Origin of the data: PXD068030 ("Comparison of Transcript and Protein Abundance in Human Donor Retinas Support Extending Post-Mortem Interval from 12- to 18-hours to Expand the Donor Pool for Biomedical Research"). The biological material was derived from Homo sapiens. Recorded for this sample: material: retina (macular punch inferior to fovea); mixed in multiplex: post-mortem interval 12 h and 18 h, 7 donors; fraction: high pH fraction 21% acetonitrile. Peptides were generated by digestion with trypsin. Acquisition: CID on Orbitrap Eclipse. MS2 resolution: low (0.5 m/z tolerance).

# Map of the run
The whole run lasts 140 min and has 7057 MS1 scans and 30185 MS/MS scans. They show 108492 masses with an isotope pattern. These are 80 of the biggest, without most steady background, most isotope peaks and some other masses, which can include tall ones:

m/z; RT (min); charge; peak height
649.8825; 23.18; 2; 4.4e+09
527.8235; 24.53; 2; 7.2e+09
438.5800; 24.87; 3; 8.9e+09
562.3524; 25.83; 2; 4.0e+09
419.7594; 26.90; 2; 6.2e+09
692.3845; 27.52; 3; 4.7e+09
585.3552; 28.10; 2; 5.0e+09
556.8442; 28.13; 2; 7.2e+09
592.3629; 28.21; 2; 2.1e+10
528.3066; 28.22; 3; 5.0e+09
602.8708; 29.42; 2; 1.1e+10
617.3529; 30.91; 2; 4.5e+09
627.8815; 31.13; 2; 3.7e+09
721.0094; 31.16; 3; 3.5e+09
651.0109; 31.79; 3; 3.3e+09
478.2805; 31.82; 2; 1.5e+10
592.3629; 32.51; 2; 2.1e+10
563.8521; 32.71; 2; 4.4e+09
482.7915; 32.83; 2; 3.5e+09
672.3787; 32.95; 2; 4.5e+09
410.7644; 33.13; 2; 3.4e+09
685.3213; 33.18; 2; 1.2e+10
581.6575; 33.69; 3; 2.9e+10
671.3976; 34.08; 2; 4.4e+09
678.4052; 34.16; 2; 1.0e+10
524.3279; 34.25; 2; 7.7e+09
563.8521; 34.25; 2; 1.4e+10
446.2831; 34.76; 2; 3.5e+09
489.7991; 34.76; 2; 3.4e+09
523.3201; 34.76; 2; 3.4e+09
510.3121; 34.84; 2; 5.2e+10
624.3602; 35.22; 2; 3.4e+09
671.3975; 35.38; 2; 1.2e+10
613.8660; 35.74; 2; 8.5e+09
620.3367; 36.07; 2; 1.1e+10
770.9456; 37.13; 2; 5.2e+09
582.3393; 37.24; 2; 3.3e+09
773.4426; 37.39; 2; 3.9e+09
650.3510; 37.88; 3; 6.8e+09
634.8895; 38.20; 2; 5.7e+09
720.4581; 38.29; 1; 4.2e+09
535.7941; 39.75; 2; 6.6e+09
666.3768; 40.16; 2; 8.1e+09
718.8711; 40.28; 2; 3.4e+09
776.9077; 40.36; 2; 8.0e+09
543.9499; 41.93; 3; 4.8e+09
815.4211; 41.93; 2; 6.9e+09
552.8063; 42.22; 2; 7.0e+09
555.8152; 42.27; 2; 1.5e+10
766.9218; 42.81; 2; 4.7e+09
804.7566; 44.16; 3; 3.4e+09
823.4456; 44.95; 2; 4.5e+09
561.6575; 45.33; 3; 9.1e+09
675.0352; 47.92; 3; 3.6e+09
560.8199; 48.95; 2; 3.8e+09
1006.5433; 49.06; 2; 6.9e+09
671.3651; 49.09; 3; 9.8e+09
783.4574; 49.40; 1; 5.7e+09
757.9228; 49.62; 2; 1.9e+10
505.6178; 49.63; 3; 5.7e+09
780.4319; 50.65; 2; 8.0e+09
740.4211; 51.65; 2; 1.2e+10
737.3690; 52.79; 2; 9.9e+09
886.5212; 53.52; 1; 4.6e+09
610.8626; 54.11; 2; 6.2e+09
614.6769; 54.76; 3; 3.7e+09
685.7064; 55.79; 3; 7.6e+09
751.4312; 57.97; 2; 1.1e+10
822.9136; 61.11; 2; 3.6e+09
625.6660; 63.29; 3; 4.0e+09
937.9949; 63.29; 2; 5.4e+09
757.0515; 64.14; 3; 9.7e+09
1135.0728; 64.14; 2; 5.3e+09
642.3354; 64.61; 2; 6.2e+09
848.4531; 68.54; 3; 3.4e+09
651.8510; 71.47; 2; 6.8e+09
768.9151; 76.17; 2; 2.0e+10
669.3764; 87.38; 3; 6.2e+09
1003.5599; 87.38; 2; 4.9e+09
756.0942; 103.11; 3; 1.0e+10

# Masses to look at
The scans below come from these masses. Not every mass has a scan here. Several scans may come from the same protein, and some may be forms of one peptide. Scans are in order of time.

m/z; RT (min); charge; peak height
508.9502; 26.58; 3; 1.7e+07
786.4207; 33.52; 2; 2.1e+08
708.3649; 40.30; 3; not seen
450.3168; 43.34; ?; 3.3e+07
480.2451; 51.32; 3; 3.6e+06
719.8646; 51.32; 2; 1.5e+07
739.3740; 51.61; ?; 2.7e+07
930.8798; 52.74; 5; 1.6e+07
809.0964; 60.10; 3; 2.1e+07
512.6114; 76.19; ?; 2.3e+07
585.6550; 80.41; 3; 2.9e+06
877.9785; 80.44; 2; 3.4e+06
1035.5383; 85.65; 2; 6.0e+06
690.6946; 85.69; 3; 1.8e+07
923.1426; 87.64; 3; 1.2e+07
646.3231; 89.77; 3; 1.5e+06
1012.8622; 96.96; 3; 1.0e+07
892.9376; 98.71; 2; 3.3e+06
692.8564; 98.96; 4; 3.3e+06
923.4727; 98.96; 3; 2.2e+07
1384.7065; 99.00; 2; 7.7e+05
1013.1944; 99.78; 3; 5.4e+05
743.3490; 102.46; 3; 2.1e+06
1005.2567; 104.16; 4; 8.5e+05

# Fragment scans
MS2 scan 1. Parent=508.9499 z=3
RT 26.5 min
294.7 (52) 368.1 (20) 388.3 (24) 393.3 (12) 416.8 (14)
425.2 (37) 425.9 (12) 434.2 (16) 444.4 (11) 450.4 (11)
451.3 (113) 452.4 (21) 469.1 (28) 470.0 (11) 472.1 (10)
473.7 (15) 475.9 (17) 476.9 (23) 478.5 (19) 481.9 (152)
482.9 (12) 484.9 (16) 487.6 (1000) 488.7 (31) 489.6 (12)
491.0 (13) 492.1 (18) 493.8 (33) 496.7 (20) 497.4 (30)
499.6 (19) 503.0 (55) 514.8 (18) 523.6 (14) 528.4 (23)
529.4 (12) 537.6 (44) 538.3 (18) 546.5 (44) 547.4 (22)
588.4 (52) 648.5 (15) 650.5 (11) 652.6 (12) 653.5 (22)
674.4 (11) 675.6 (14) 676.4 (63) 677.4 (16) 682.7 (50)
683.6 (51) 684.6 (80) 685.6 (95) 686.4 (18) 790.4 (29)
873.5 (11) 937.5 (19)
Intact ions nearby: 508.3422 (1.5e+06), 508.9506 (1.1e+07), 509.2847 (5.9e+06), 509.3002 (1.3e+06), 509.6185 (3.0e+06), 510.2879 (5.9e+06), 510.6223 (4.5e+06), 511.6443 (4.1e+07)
Peak identities: 451.3 y1, 588.4 y2, 294.7 y2++, 425.2 y4++, 546.5 y6++, 547.4 b2, 676.4 b3, 790.4 b4, 452.4 y1 isotope, 677.4 b3 isotope
ID: [TMTpro]-ELENM[Oxidation]HK[TMTpro]
Chance of being right: 0.99

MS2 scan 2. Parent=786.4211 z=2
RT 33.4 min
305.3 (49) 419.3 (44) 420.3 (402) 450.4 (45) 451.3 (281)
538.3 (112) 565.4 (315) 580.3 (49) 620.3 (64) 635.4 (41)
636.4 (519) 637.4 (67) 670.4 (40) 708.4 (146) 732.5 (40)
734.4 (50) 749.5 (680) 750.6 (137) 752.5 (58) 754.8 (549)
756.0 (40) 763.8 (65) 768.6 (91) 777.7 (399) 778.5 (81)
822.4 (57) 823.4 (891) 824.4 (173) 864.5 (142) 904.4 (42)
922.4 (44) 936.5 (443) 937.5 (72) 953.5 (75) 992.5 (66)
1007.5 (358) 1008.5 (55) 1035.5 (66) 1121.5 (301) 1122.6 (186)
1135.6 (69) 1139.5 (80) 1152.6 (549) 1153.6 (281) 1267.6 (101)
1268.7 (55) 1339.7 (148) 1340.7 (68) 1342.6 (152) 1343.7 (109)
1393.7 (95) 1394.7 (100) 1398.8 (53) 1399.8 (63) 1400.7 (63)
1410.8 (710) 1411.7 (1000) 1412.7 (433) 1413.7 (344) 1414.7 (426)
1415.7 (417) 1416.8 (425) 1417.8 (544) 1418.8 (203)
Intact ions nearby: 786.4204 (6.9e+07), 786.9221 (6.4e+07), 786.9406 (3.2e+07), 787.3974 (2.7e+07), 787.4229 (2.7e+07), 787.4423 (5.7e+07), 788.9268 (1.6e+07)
Peak identities: 451.3 y1, 565.4 y2, 636.4 y3, 749.5 y4, 864.5 y5, 992.5 y6, 1152.6 y7, 420.3 b1, 580.3 b2, 708.4 b3, 823.4 b4, 936.5 b5, 1007.5 b6, 1121.5 b7, 732.5 y4-NH3, 1135.6 y7-NH3, 777.7 prec-H2O++, 637.4 y3 isotope, 750.6 y4 isotope, 824.4 b4 isotope, 937.5 b5 isotope, 1008.5 b6 isotope, 1122.6 b7 isotope, 1153.6 y7 isotope
ID: [TMTpro]-DC[Carbamidomethyl]QDIANK[TMTpro]
Chance of being right: 0.99

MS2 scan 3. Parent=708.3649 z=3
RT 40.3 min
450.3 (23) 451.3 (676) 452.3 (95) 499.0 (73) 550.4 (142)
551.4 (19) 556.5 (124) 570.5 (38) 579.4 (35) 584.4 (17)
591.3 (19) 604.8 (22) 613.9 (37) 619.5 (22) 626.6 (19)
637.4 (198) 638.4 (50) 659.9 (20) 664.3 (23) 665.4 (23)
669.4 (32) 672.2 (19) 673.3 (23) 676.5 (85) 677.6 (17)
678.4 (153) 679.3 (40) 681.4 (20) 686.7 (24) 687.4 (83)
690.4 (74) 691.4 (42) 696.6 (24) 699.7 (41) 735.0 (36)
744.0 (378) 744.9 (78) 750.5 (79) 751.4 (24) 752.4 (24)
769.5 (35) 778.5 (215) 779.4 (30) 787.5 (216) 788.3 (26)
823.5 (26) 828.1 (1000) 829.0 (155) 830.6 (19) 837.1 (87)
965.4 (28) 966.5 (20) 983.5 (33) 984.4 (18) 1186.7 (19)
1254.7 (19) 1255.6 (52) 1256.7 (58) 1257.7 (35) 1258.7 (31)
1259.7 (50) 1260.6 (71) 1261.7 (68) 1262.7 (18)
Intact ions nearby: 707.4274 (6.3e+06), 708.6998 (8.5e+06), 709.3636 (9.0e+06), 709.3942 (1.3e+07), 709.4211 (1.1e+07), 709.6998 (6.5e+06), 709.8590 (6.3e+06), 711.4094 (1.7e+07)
Peak identities: 451.3 y1, 550.4 y2, 637.4 y3, 750.5 y4, 665.4 b4, 823.5 b6, 983.5 b7, 579.4 b9++, 687.4 b11++, 744.0 b12++, 787.5 b13++, 837.1 b14++, 619.5 y3-H2O, 678.4 b11-H2O++, 778.5 b13-H2O++, 828.1 b14-H2O++, 452.3 y1 isotope, 551.4 y2 isotope, 638.4 y3 isotope, 751.4 y4 isotope, 984.4 b7 isotope
ID: [TMTpro]-SSDASAC[Carbamidomethyl]SSSEISVK[TMTpro]
Chance of being right: 0.99

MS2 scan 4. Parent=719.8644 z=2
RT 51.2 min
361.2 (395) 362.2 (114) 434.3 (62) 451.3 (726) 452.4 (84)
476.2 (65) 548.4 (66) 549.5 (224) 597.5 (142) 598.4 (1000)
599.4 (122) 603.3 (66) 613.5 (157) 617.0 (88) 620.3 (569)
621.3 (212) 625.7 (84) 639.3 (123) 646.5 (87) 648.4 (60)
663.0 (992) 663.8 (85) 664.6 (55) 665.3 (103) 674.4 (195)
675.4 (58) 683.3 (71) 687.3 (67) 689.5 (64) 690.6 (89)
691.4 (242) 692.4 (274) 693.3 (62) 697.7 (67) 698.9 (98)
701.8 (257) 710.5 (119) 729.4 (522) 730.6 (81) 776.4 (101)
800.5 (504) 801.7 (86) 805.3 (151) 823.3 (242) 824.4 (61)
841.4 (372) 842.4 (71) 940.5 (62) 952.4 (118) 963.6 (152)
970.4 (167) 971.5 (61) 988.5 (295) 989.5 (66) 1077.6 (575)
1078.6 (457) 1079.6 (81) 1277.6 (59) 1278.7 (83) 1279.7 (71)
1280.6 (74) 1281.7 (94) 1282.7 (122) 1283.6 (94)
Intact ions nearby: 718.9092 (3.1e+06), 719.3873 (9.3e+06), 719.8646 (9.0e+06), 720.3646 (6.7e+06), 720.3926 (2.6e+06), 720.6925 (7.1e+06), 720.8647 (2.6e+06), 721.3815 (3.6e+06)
Peak identities: 451.3 y1, 598.4 y2, 729.4 y3, 800.5 y4, 963.6 y5, 1078.6 y6, 361.2 b4, 476.2 b5, 639.3 b6, 841.4 b8, 988.5 b9, 434.3 y1-NH3, 617.0 y8-H2O++, 823.3 b8-H2O, 970.4 b9-H2O, 362.2 b4 isotope, 452.4 y1 isotope, 599.4 y2 isotope, 730.6 y3 isotope, 801.7 y4 isotope, 842.4 b8 isotope, 971.5 b9-H2O isotope, 989.5 b9 isotope, 1079.6 y6 isotope
ID: TSTADYAMFK[TMTpro]
Chance of being right: 0.99

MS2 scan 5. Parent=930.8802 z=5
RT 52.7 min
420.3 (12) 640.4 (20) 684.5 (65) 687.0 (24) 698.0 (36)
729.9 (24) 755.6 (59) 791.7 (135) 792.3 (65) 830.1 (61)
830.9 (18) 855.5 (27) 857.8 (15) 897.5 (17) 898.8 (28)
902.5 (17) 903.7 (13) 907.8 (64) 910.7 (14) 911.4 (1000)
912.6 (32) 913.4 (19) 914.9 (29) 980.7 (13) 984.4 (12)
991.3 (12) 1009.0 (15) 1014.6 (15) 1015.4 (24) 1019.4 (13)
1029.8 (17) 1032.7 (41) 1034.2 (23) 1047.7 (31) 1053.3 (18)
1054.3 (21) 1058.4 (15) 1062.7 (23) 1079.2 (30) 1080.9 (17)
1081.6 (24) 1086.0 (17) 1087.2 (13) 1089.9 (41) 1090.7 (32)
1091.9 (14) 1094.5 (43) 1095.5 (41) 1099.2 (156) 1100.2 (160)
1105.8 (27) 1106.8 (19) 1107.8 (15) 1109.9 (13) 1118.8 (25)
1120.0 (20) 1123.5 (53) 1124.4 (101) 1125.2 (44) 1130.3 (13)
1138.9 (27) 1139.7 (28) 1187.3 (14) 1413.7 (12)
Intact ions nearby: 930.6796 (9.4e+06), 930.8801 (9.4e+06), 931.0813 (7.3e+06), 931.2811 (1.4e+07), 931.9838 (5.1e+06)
Peak identities: none
ID: no reliable match

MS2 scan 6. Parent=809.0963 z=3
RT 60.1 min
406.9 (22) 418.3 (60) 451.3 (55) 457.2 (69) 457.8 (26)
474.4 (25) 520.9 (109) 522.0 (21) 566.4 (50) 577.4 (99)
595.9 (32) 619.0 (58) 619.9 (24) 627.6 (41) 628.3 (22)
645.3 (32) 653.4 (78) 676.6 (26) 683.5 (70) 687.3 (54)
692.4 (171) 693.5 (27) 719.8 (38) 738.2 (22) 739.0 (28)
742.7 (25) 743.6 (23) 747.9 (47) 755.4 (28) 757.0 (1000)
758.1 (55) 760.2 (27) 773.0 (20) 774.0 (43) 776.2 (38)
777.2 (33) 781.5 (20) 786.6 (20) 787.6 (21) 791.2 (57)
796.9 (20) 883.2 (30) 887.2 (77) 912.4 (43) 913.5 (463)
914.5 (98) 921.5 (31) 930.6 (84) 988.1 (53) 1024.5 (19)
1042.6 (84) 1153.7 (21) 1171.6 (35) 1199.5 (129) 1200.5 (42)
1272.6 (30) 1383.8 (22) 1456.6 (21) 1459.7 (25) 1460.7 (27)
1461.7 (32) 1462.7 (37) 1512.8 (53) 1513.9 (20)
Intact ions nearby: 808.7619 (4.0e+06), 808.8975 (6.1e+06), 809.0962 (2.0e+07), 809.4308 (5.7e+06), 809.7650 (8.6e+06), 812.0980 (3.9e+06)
Peak identities: 451.3 y1, 566.4 y2, 653.4 y3, 913.5 y5, 457.2 y5++, 1042.6 y6, 1171.6 y7, 1272.6 y8, 418.3 b1, 755.4 b4, 406.9 b5++, 520.9 b7++, 1153.7 b8, 577.4 b8++, 1383.8 b10, 692.4 b10++, 1512.8 b11, 757.0 b11++, 887.2 b13++, 930.6 b14++, 988.1 b15++, 921.5 b14-H2O++, 914.5 y5 isotope, 1513.9 b11 isotope
ID: [TMTpro]-LHAEGIDLTEEPYSDK[TMTpro]
Chance of being right: 0.99

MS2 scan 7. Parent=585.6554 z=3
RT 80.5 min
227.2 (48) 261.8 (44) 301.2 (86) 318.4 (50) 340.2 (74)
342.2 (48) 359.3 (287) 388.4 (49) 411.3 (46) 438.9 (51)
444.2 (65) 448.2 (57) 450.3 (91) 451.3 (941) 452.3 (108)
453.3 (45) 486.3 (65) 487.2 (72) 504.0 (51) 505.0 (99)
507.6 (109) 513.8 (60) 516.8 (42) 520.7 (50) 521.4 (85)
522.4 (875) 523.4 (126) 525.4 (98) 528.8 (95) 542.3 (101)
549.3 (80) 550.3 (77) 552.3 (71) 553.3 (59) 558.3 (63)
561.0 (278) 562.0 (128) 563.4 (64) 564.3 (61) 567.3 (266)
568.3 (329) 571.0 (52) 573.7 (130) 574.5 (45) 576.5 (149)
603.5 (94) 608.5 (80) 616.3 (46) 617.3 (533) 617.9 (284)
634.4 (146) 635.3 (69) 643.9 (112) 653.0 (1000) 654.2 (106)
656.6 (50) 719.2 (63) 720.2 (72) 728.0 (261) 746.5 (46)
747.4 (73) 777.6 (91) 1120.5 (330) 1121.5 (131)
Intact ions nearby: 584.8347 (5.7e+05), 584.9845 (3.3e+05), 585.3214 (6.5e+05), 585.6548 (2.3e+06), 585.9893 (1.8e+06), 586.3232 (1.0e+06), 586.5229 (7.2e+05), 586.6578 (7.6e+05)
Peak identities: 451.3 y1, 522.4 y2, 261.8 y2++, 505.0 y6++, 654.2 y9++, 728.0 y10++, 777.6 y11++, 301.2 b3, 448.2 b4, 634.4 b6, 747.4 b7, 1120.5 b10, 561.0 b10++, 617.3 b11++, 653.0 b12++, 746.5 y4-H2O, 616.3 b6-H2O, 487.2 b9-H2O++, 643.9 b12-H2O++, 452.3 y1 isotope, 523.4 y2 isotope, 1121.5 b10 isotope
ID: NSVFSVLDEEIAK[TMTpro]
Chance of being right: 0.99

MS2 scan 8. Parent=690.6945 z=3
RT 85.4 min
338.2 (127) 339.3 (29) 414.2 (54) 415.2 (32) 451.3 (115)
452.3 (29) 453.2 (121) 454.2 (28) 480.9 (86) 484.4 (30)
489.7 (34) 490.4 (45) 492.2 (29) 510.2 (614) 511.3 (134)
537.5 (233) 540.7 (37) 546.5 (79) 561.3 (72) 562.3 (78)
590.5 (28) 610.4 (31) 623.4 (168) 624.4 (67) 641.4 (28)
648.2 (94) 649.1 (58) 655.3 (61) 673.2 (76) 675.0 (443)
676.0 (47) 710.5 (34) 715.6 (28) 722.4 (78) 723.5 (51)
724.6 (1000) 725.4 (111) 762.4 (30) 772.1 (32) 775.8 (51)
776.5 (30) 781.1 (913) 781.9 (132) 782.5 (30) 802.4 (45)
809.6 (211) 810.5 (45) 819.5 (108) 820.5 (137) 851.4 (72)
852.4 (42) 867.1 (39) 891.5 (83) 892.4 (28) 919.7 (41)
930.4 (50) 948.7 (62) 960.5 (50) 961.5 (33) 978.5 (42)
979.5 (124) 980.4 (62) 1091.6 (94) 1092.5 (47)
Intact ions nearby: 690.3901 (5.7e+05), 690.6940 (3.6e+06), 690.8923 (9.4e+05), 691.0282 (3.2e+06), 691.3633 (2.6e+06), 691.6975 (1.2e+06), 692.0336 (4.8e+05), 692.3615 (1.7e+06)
Peak identities: 338.2 y2, 453.2 y3, 510.2 y4, 623.4 y5, 722.4 y6, 851.4 y7, 979.5 y8, 590.5 y10++, 819.5 y14++, 762.4 b4, 891.5 b5, 978.5 b6, 1091.6 b7, 675.0 b9++, 724.6 b10++, 781.1 b11++, 809.6 b12++, 960.5 b6-H2O, 537.5 b7-H2O++, 454.2 y3 isotope, 511.3 y4 isotope, 624.4 y5 isotope, 852.4 y7 isotope, 892.4 b5 isotope, 980.4 y8 isotope
ID: [TMTpro]-QSELESIQEVLGDYR
Chance of being right: 0.99

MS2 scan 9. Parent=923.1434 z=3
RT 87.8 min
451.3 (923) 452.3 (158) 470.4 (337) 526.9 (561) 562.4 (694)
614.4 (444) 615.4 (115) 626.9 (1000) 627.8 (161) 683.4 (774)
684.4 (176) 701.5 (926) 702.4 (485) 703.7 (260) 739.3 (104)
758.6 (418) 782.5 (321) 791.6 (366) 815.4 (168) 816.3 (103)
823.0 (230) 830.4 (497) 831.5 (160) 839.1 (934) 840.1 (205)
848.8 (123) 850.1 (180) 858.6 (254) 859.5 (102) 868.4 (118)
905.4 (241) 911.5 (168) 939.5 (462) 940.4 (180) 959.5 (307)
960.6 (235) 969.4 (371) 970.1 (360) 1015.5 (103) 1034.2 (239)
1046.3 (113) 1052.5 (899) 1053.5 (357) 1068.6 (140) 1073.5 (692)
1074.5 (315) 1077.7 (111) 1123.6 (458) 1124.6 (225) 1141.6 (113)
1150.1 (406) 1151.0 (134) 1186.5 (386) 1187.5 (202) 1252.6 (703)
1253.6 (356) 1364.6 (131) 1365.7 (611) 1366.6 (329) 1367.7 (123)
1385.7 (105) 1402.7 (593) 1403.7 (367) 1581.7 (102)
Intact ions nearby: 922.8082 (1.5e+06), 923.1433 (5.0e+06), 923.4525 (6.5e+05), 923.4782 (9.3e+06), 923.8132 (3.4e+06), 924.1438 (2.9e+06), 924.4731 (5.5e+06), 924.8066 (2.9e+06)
Peak identities: 451.3 y1, 614.4 y2, 701.5 y3, 830.4 y4, 959.5 y5, 1073.5 y6, 1186.5 y7, 1402.7 y9, 758.6 y10++, 823.0 y11++, 858.6 y12++, 1015.5 y15++, 739.3 b4, 868.4 b5, 939.5 b6, 1052.5 b7, 1123.6 b8, 1252.6 b9, 626.9 b9++, 1365.7 b10, 683.4 b10++, 1581.7 b12, 791.6 b12++, 905.4 b14++, 969.4 b15++, 1034.2 b16++, 1077.7 b17++, 1385.7 y9-NH3, 782.5 b12-H2O++, 839.1 b13-H2O++, 1068.6 b17-H2O++, 1150.1 b18-H2O++, 452.3 y1 isotope, 615.4 y2 isotope, 702.4 y3 isotope, 831.5 y4 isotope, 940.4 b6 isotope, 960.6 y5 isotope, 1053.5 b7 isotope, 1074.5 y6 isotope, 1124.6 b8 isotope, 1187.5 y7 isotope, 1253.6 b9 isotope, 1366.6 b10 isotope, 1403.7 y9 isotope
ID: [TMTpro]-TAFDEAIAELDTLNEESYK[TMTpro]
Chance of being right: 0.99

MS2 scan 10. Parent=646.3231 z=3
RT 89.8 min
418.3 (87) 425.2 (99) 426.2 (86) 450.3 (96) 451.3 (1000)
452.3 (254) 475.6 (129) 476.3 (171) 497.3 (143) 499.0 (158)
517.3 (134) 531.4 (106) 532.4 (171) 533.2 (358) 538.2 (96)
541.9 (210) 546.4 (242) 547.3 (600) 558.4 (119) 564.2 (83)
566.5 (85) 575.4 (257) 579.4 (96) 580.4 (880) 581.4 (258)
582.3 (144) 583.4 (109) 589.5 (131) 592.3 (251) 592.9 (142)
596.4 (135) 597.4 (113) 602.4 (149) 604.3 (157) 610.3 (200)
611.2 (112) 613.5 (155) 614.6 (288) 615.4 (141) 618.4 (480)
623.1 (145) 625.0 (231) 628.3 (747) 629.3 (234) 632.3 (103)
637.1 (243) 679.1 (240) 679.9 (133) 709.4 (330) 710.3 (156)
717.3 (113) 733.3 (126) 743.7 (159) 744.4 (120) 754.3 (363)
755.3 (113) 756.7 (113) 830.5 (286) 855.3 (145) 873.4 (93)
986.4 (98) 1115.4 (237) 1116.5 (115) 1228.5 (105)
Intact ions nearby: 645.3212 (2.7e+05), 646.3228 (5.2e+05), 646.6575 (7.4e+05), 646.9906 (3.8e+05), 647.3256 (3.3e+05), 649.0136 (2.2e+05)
Peak identities: 451.3 y1, 580.4 y2, 709.4 y3, 541.9 y6++, 592.3 y7++, 830.5 y11++, 425.2 b3, 754.3 b6, 855.3 b7, 986.4 b8, 1115.4 b9, 558.4 b9++, 1228.5 b10, 743.7 b12++, 452.3 y1 isotope, 581.4 y2 isotope, 710.3 y3 isotope, 755.3 b6 isotope, 1116.5 b9 isotope
ID: NYFSELTMELEEK[TMTpro]
Chance of being right: 0.99

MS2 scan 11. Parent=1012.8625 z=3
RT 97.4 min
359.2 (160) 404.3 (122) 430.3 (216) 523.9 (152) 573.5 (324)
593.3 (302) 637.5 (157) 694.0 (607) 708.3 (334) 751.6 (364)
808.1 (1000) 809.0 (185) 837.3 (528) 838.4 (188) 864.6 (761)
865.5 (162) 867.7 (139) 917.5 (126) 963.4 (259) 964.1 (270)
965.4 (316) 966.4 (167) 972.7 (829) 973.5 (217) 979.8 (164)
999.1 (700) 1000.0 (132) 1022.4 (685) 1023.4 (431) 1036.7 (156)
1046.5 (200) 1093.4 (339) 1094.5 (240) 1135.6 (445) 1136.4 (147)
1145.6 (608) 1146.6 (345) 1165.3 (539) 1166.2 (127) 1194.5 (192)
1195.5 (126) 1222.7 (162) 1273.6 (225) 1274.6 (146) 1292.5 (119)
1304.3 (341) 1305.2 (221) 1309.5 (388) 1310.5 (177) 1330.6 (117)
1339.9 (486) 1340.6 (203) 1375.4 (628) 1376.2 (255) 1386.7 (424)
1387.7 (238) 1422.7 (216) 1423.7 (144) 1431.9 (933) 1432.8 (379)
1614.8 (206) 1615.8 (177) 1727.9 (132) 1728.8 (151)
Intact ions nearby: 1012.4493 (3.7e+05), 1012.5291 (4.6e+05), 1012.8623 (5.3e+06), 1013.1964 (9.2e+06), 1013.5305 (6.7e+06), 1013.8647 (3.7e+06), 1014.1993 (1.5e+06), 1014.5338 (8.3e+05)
Peak identities: 359.2 y3, 430.3 y4, 593.3 y5, 708.3 y6, 837.3 y7, 965.4 y8, 1022.4 y9, 1093.4 y10, 1194.5 y11, 1309.5 y12, 404.3 b1, 917.5 b6, 1046.5 b7, 523.9 b7++, 1145.6 b8, 1273.6 b9, 637.5 b9++, 1386.7 b10, 694.0 b10++, 1614.8 b12, 808.1 b12++, 1727.9 b13, 864.6 b13++, 972.7 b15++, 1036.7 b17++, 1165.3 b19++, 1222.7 b20++, 1304.3 b21++, 1339.9 b22++, 1375.4 b23++, 1431.9 b24++, 1292.5 y12-NH3, 963.4 b15-H2O++, 999.1 b16-H2O++, 1330.6 b22-H2O++, 1422.7 y13 or b24-H2O++, 838.4 y7 isotope, 966.4 y8 isotope, 1023.4 y9 isotope, 1094.5 y10 isotope, 1146.6 b8 isotope, 1195.5 y11 isotope, 1274.6 b9 isotope, 1310.5 y12 isotope, 1387.7 b10 isotope, 1615.8 b12 isotope, 1728.8 b13 isotope
ID: [TMTpro]-VVLDGEEVQIDILDTAGQEDYAAIR
Chance of being right: 0.99

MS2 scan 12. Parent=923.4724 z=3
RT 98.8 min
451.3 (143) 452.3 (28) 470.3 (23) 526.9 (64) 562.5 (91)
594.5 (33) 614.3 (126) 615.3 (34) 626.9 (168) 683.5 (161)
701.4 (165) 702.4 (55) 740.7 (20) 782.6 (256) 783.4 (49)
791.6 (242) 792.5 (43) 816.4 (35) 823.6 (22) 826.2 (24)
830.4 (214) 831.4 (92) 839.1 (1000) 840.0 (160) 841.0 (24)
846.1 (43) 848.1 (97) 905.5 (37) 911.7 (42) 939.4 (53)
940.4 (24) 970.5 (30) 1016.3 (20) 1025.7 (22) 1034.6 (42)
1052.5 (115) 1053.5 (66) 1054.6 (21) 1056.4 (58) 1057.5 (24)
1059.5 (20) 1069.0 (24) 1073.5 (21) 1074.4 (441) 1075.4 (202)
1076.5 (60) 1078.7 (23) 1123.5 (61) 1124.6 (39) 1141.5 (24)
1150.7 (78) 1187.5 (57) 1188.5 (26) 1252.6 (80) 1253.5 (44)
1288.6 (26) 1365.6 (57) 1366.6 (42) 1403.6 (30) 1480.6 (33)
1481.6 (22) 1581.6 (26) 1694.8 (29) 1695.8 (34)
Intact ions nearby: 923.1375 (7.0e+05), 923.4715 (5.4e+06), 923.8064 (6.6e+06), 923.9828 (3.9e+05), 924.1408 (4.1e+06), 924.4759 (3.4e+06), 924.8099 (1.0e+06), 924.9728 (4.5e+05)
Against scan 9, this peptide measures about 0.99 Da heavier. Shared peaks include that scan's b10++, b12, b12++, b14++, y1, y2, y3 and y4.
Peak identities: 451.3 y1, 614.3 y2, 701.4 y3, 830.4 y4, 1074.4 y6, 1187.5 y7, 1288.6 y8, 1403.6 y9, 823.6 y11++, 939.4 b6, 1052.5 b7, 1123.5 b8, 562.5 b8++, 1252.6 b9, 626.9 b9++, 1365.6 b10, 683.5 b10++, 1480.6 b11, 1581.6 b12, 791.6 b12++, 1694.8 b13, 848.1 b13++, 905.5 b14++, 1056.4 y6-H2O, 782.6 b12-H2O++, 839.1 b13-H2O++, 1069.0 b17-H2O++, 452.3 y1 isotope, 615.3 y2 isotope, 831.4 y4 isotope, 940.4 b6 isotope, 1053.5 b7 isotope, 1075.4 y6 isotope, 1124.6 b8 isotope, 1188.5 y7 isotope, 1253.5 b9 isotope, 1366.6 b10 isotope, 1481.6 b11 isotope, 1695.8 b13 isotope
ID: [TMTpro]-TAFDEAIAELDTLN[Deamidated]EESYK[TMTpro]
Chance of being right: 0.98

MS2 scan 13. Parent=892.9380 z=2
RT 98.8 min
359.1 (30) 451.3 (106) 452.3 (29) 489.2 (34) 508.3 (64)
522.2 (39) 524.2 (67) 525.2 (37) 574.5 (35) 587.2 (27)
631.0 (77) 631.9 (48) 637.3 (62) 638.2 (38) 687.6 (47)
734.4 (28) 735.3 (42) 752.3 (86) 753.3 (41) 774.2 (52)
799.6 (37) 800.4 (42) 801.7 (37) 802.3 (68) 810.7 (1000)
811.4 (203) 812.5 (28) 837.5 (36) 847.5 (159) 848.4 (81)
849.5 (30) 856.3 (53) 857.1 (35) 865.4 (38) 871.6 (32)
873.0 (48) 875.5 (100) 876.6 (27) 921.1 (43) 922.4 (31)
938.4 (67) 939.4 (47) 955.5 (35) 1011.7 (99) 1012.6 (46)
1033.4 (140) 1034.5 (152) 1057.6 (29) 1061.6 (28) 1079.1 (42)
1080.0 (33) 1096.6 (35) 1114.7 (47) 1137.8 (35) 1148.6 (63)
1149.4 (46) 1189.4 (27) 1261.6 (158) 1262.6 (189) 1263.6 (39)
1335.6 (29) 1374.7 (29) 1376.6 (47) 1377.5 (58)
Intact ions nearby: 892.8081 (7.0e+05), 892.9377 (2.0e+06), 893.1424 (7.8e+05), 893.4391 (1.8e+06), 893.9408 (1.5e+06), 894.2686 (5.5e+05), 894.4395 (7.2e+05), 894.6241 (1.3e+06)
Peak identities: 524.2 y4, 637.3 y5, 752.3 y6, 938.4 y7, 489.2 b2, 847.5 b6, 1033.4 b7, 1148.6 b8, 1261.6 b9, 1376.6 b10, 734.4 y6-H2O, 735.3 y6-NH3, 753.3 y6 isotope, 848.4 b6 isotope, 939.4 y7 isotope, 1149.4 b8 isotope
ID: [TMTpro]-ALSGDVWDIDNEF
Chance of being right: 0.99

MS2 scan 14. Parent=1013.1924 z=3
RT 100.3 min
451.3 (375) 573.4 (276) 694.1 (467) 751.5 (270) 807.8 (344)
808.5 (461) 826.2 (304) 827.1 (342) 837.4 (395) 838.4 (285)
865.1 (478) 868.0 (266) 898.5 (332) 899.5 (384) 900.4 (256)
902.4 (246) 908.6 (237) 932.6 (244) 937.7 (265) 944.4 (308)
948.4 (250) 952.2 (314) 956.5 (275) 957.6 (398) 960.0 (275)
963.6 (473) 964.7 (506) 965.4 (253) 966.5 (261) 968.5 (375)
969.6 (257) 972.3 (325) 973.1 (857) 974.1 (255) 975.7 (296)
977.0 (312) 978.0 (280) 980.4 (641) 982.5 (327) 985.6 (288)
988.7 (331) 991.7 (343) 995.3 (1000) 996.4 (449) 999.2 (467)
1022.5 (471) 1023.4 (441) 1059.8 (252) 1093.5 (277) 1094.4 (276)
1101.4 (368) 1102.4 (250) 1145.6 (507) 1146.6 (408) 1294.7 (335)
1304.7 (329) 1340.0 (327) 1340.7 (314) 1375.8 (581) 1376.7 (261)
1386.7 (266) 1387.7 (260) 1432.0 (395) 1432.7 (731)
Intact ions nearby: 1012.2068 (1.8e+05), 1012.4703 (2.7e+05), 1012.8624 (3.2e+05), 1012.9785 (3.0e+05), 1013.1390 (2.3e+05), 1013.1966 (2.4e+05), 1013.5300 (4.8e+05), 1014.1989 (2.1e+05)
Compared with scan 11, the neutral mass is about 0.99 Da heavier. Shared peaks include that scan's b15++, b21++, b22++, b23++, y7, y8, y9 and y10.
Peak identities: 837.4 y7, 965.4 y8, 1022.5 y9, 1093.5 y10, 826.2 y15++, 1145.6 b8, 573.4 b8++, 808.5 b12++, 865.1 b13++, 973.1 b15++, 1101.4 b18++, 1304.7 b21++, 1340.0 b22++, 1375.8 b23++, 948.4 y8-NH3, 1146.6 b8 isotope
ID: [TMTpro]-VVLDGEEVQ[Deamidated]IDILDTAGQEDYAAIR
Chance of being right: 0.65
Close rivals: [TMTpro]-VVLDGEEVQIDILDTAGQ[Deamidated]EDYAAIR (prob. 0.10)

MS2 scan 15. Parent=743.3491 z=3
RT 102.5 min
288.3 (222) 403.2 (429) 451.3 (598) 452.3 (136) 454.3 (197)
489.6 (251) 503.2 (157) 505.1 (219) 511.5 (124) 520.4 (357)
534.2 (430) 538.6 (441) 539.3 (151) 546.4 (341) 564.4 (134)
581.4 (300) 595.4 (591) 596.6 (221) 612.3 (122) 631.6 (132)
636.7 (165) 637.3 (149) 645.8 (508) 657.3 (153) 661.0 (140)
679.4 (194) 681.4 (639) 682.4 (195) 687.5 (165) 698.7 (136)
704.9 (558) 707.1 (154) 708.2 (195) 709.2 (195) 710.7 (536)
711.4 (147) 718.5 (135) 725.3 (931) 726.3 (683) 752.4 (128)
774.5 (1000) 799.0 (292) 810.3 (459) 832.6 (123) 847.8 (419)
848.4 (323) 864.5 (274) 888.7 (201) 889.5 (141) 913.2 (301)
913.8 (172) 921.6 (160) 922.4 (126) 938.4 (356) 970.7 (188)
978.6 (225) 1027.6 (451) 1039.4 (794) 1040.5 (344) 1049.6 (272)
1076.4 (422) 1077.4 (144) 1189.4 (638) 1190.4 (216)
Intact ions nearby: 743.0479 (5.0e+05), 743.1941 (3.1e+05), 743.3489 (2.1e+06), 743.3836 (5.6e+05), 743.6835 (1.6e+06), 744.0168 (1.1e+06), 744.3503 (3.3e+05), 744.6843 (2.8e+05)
Peak identities: 288.3 y2, 403.2 y3, 534.2 y4, 681.4 y5, 810.3 y6, 938.4 y7, 1039.4 y8, 520.4 y8++, 612.3 y10++, 1076.4 b7, 1189.4 b8, 595.4 b8++, 645.8 b9++, 774.5 b11++, 847.8 b12++, 913.2 b13++, 970.7 b14++, 1027.6 b15++, 546.4 b8-H3PO4++, 725.3 b11-H3PO4++, 799.0 b12-H3PO4++, 864.5 b13-H3PO4++, 978.6 b15-H3PO4++, 661.0 b10-H3PO4++ or y11-H2O++, 710.7 prec-H3PO4+++, 682.4 y5 isotope, 1040.5 y8 isotope, 1077.4 b7 isotope, 1190.4 b8 isotope
ID: [TMTpro]-MLSSS[Phospho]DAITQEFMDLR
Chance of being right: 0.35
Close rivals: [TMTpro]-MLSS[Phospho]SDAITQEFMDLR (prob. 0.30); [TMTpro]-MLS[Phospho]SSDAITQEFMDLR (prob. 0.25)

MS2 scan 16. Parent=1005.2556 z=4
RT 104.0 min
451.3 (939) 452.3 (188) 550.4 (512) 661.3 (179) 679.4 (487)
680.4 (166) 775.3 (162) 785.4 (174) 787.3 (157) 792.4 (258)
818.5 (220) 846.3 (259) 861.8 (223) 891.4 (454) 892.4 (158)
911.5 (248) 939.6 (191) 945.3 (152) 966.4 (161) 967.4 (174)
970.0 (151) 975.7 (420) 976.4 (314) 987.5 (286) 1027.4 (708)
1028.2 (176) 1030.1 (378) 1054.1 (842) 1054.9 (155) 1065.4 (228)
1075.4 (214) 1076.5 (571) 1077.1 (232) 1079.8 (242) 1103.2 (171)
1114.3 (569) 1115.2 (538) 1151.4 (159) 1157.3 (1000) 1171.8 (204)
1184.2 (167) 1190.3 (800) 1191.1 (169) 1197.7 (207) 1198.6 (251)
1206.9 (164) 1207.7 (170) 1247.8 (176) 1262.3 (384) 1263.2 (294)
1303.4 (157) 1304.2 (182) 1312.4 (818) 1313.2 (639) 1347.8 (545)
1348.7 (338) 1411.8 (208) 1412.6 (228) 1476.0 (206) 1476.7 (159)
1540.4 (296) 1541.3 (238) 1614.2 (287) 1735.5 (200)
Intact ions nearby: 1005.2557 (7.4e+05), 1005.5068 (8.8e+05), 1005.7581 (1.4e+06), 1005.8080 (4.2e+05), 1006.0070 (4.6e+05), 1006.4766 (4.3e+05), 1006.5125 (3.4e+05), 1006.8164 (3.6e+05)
Peak identities: 451.3 y1, 550.4 y2, 679.4 y3, 792.4 y4, 939.6 y5, 661.3 b6, 1075.4 b10, 1030.1 b20++, 1262.3 b24++, 1312.4 b25++, 1347.8 b26++, 1411.8 b27++, 1476.0 b28++, 1540.4 b29++, 1614.2 b30++, 1476.7 y10-H2O, 452.3 y1 isotope, 680.4 y3 isotope
ID: NFTQGLVEDAPDGSDASQLLHQAEVAQQEFLEVK[TMTpro]
Chance of being right: 0.99

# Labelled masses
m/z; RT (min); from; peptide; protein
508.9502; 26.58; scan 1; [TMTpro]-ELENM[Oxidation]HK[TMTpro]; MACF1
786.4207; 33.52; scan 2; [TMTpro]-DC[Carbamidomethyl]QDIANK[TMTpro]; FGG
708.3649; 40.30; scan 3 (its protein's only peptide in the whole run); [TMTpro]-SSDASAC[Carbamidomethyl]SSSEISVK[TMTpro]; PRKACB (rests on one peptide)
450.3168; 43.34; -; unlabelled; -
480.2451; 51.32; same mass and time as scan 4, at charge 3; TSTADYAMFK[TMTpro]; FGG
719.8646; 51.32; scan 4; TSTADYAMFK[TMTpro]; FGG
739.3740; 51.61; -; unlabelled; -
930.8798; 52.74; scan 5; unlabelled; -
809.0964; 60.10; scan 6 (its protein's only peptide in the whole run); [TMTpro]-LHAEGIDLTEEPYSDK[TMTpro]; SASH1 (rests on one peptide)
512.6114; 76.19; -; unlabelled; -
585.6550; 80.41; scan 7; NSVFSVLDEEIAK[TMTpro]; MACF1
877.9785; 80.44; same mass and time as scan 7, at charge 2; NSVFSVLDEEIAK[TMTpro]; MACF1
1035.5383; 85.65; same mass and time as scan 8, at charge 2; [TMTpro]-QSELESIQEVLGDYR; MACF1
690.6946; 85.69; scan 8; [TMTpro]-QSELESIQEVLGDYR; MACF1
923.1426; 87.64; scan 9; [TMTpro]-TAFDEAIAELDTLNEESYK[TMTpro]; YWHAB
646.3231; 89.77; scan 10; NYFSELTMELEEK[TMTpro]; MACF1
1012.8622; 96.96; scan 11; [TMTpro]-VVLDGEEVQIDILDTAGQEDYAAIR; RALA (or a close relative)
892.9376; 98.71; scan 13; [TMTpro]-ALSGDVWDIDNEF; TFRC
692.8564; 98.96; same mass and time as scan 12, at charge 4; [TMTpro]-TAFDEAIAELDTLN[Deamidated]EESYK[TMTpro]; YWHAB
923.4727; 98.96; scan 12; [TMTpro]-TAFDEAIAELDTLN[Deamidated]EESYK[TMTpro]; YWHAB
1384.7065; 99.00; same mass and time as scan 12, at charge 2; [TMTpro]-TAFDEAIAELDTLN[Deamidated]EESYK[TMTpro]; YWHAB
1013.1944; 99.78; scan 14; [TMTpro]-VVLDGEEVQ[Deamidated]IDILDTAGQEDYAAIR (uncertain); RALA (or a close relative), if the peptide is right
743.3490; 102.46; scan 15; [TMTpro]-MLSSS[Phospho]DAITQEFMDLR (site uncertain); MACF1
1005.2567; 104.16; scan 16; NFTQGLVEDAPDGSDASQLLHQAEVAQQEFLEVK[TMTpro]; MACF1

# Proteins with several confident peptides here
- Scans 1, 7, 8, 10, 15 and 16: 6 peptides of Microtubule-actin cross-linking factor 1, isoforms 1/2/3/4/5 (MACF1, Q9UPN3). These scans cover residues 720-732, 1211-1223, 1267-1281, 1374-1389, 3904-3910 and 5076-5109 of its 7388 residues.
- Scans 2 and 4: 2 peptides of Fibrinogen gamma chain (FGG, P02679). These scans cover residues 178-185 and 283-292 of its 453 residues.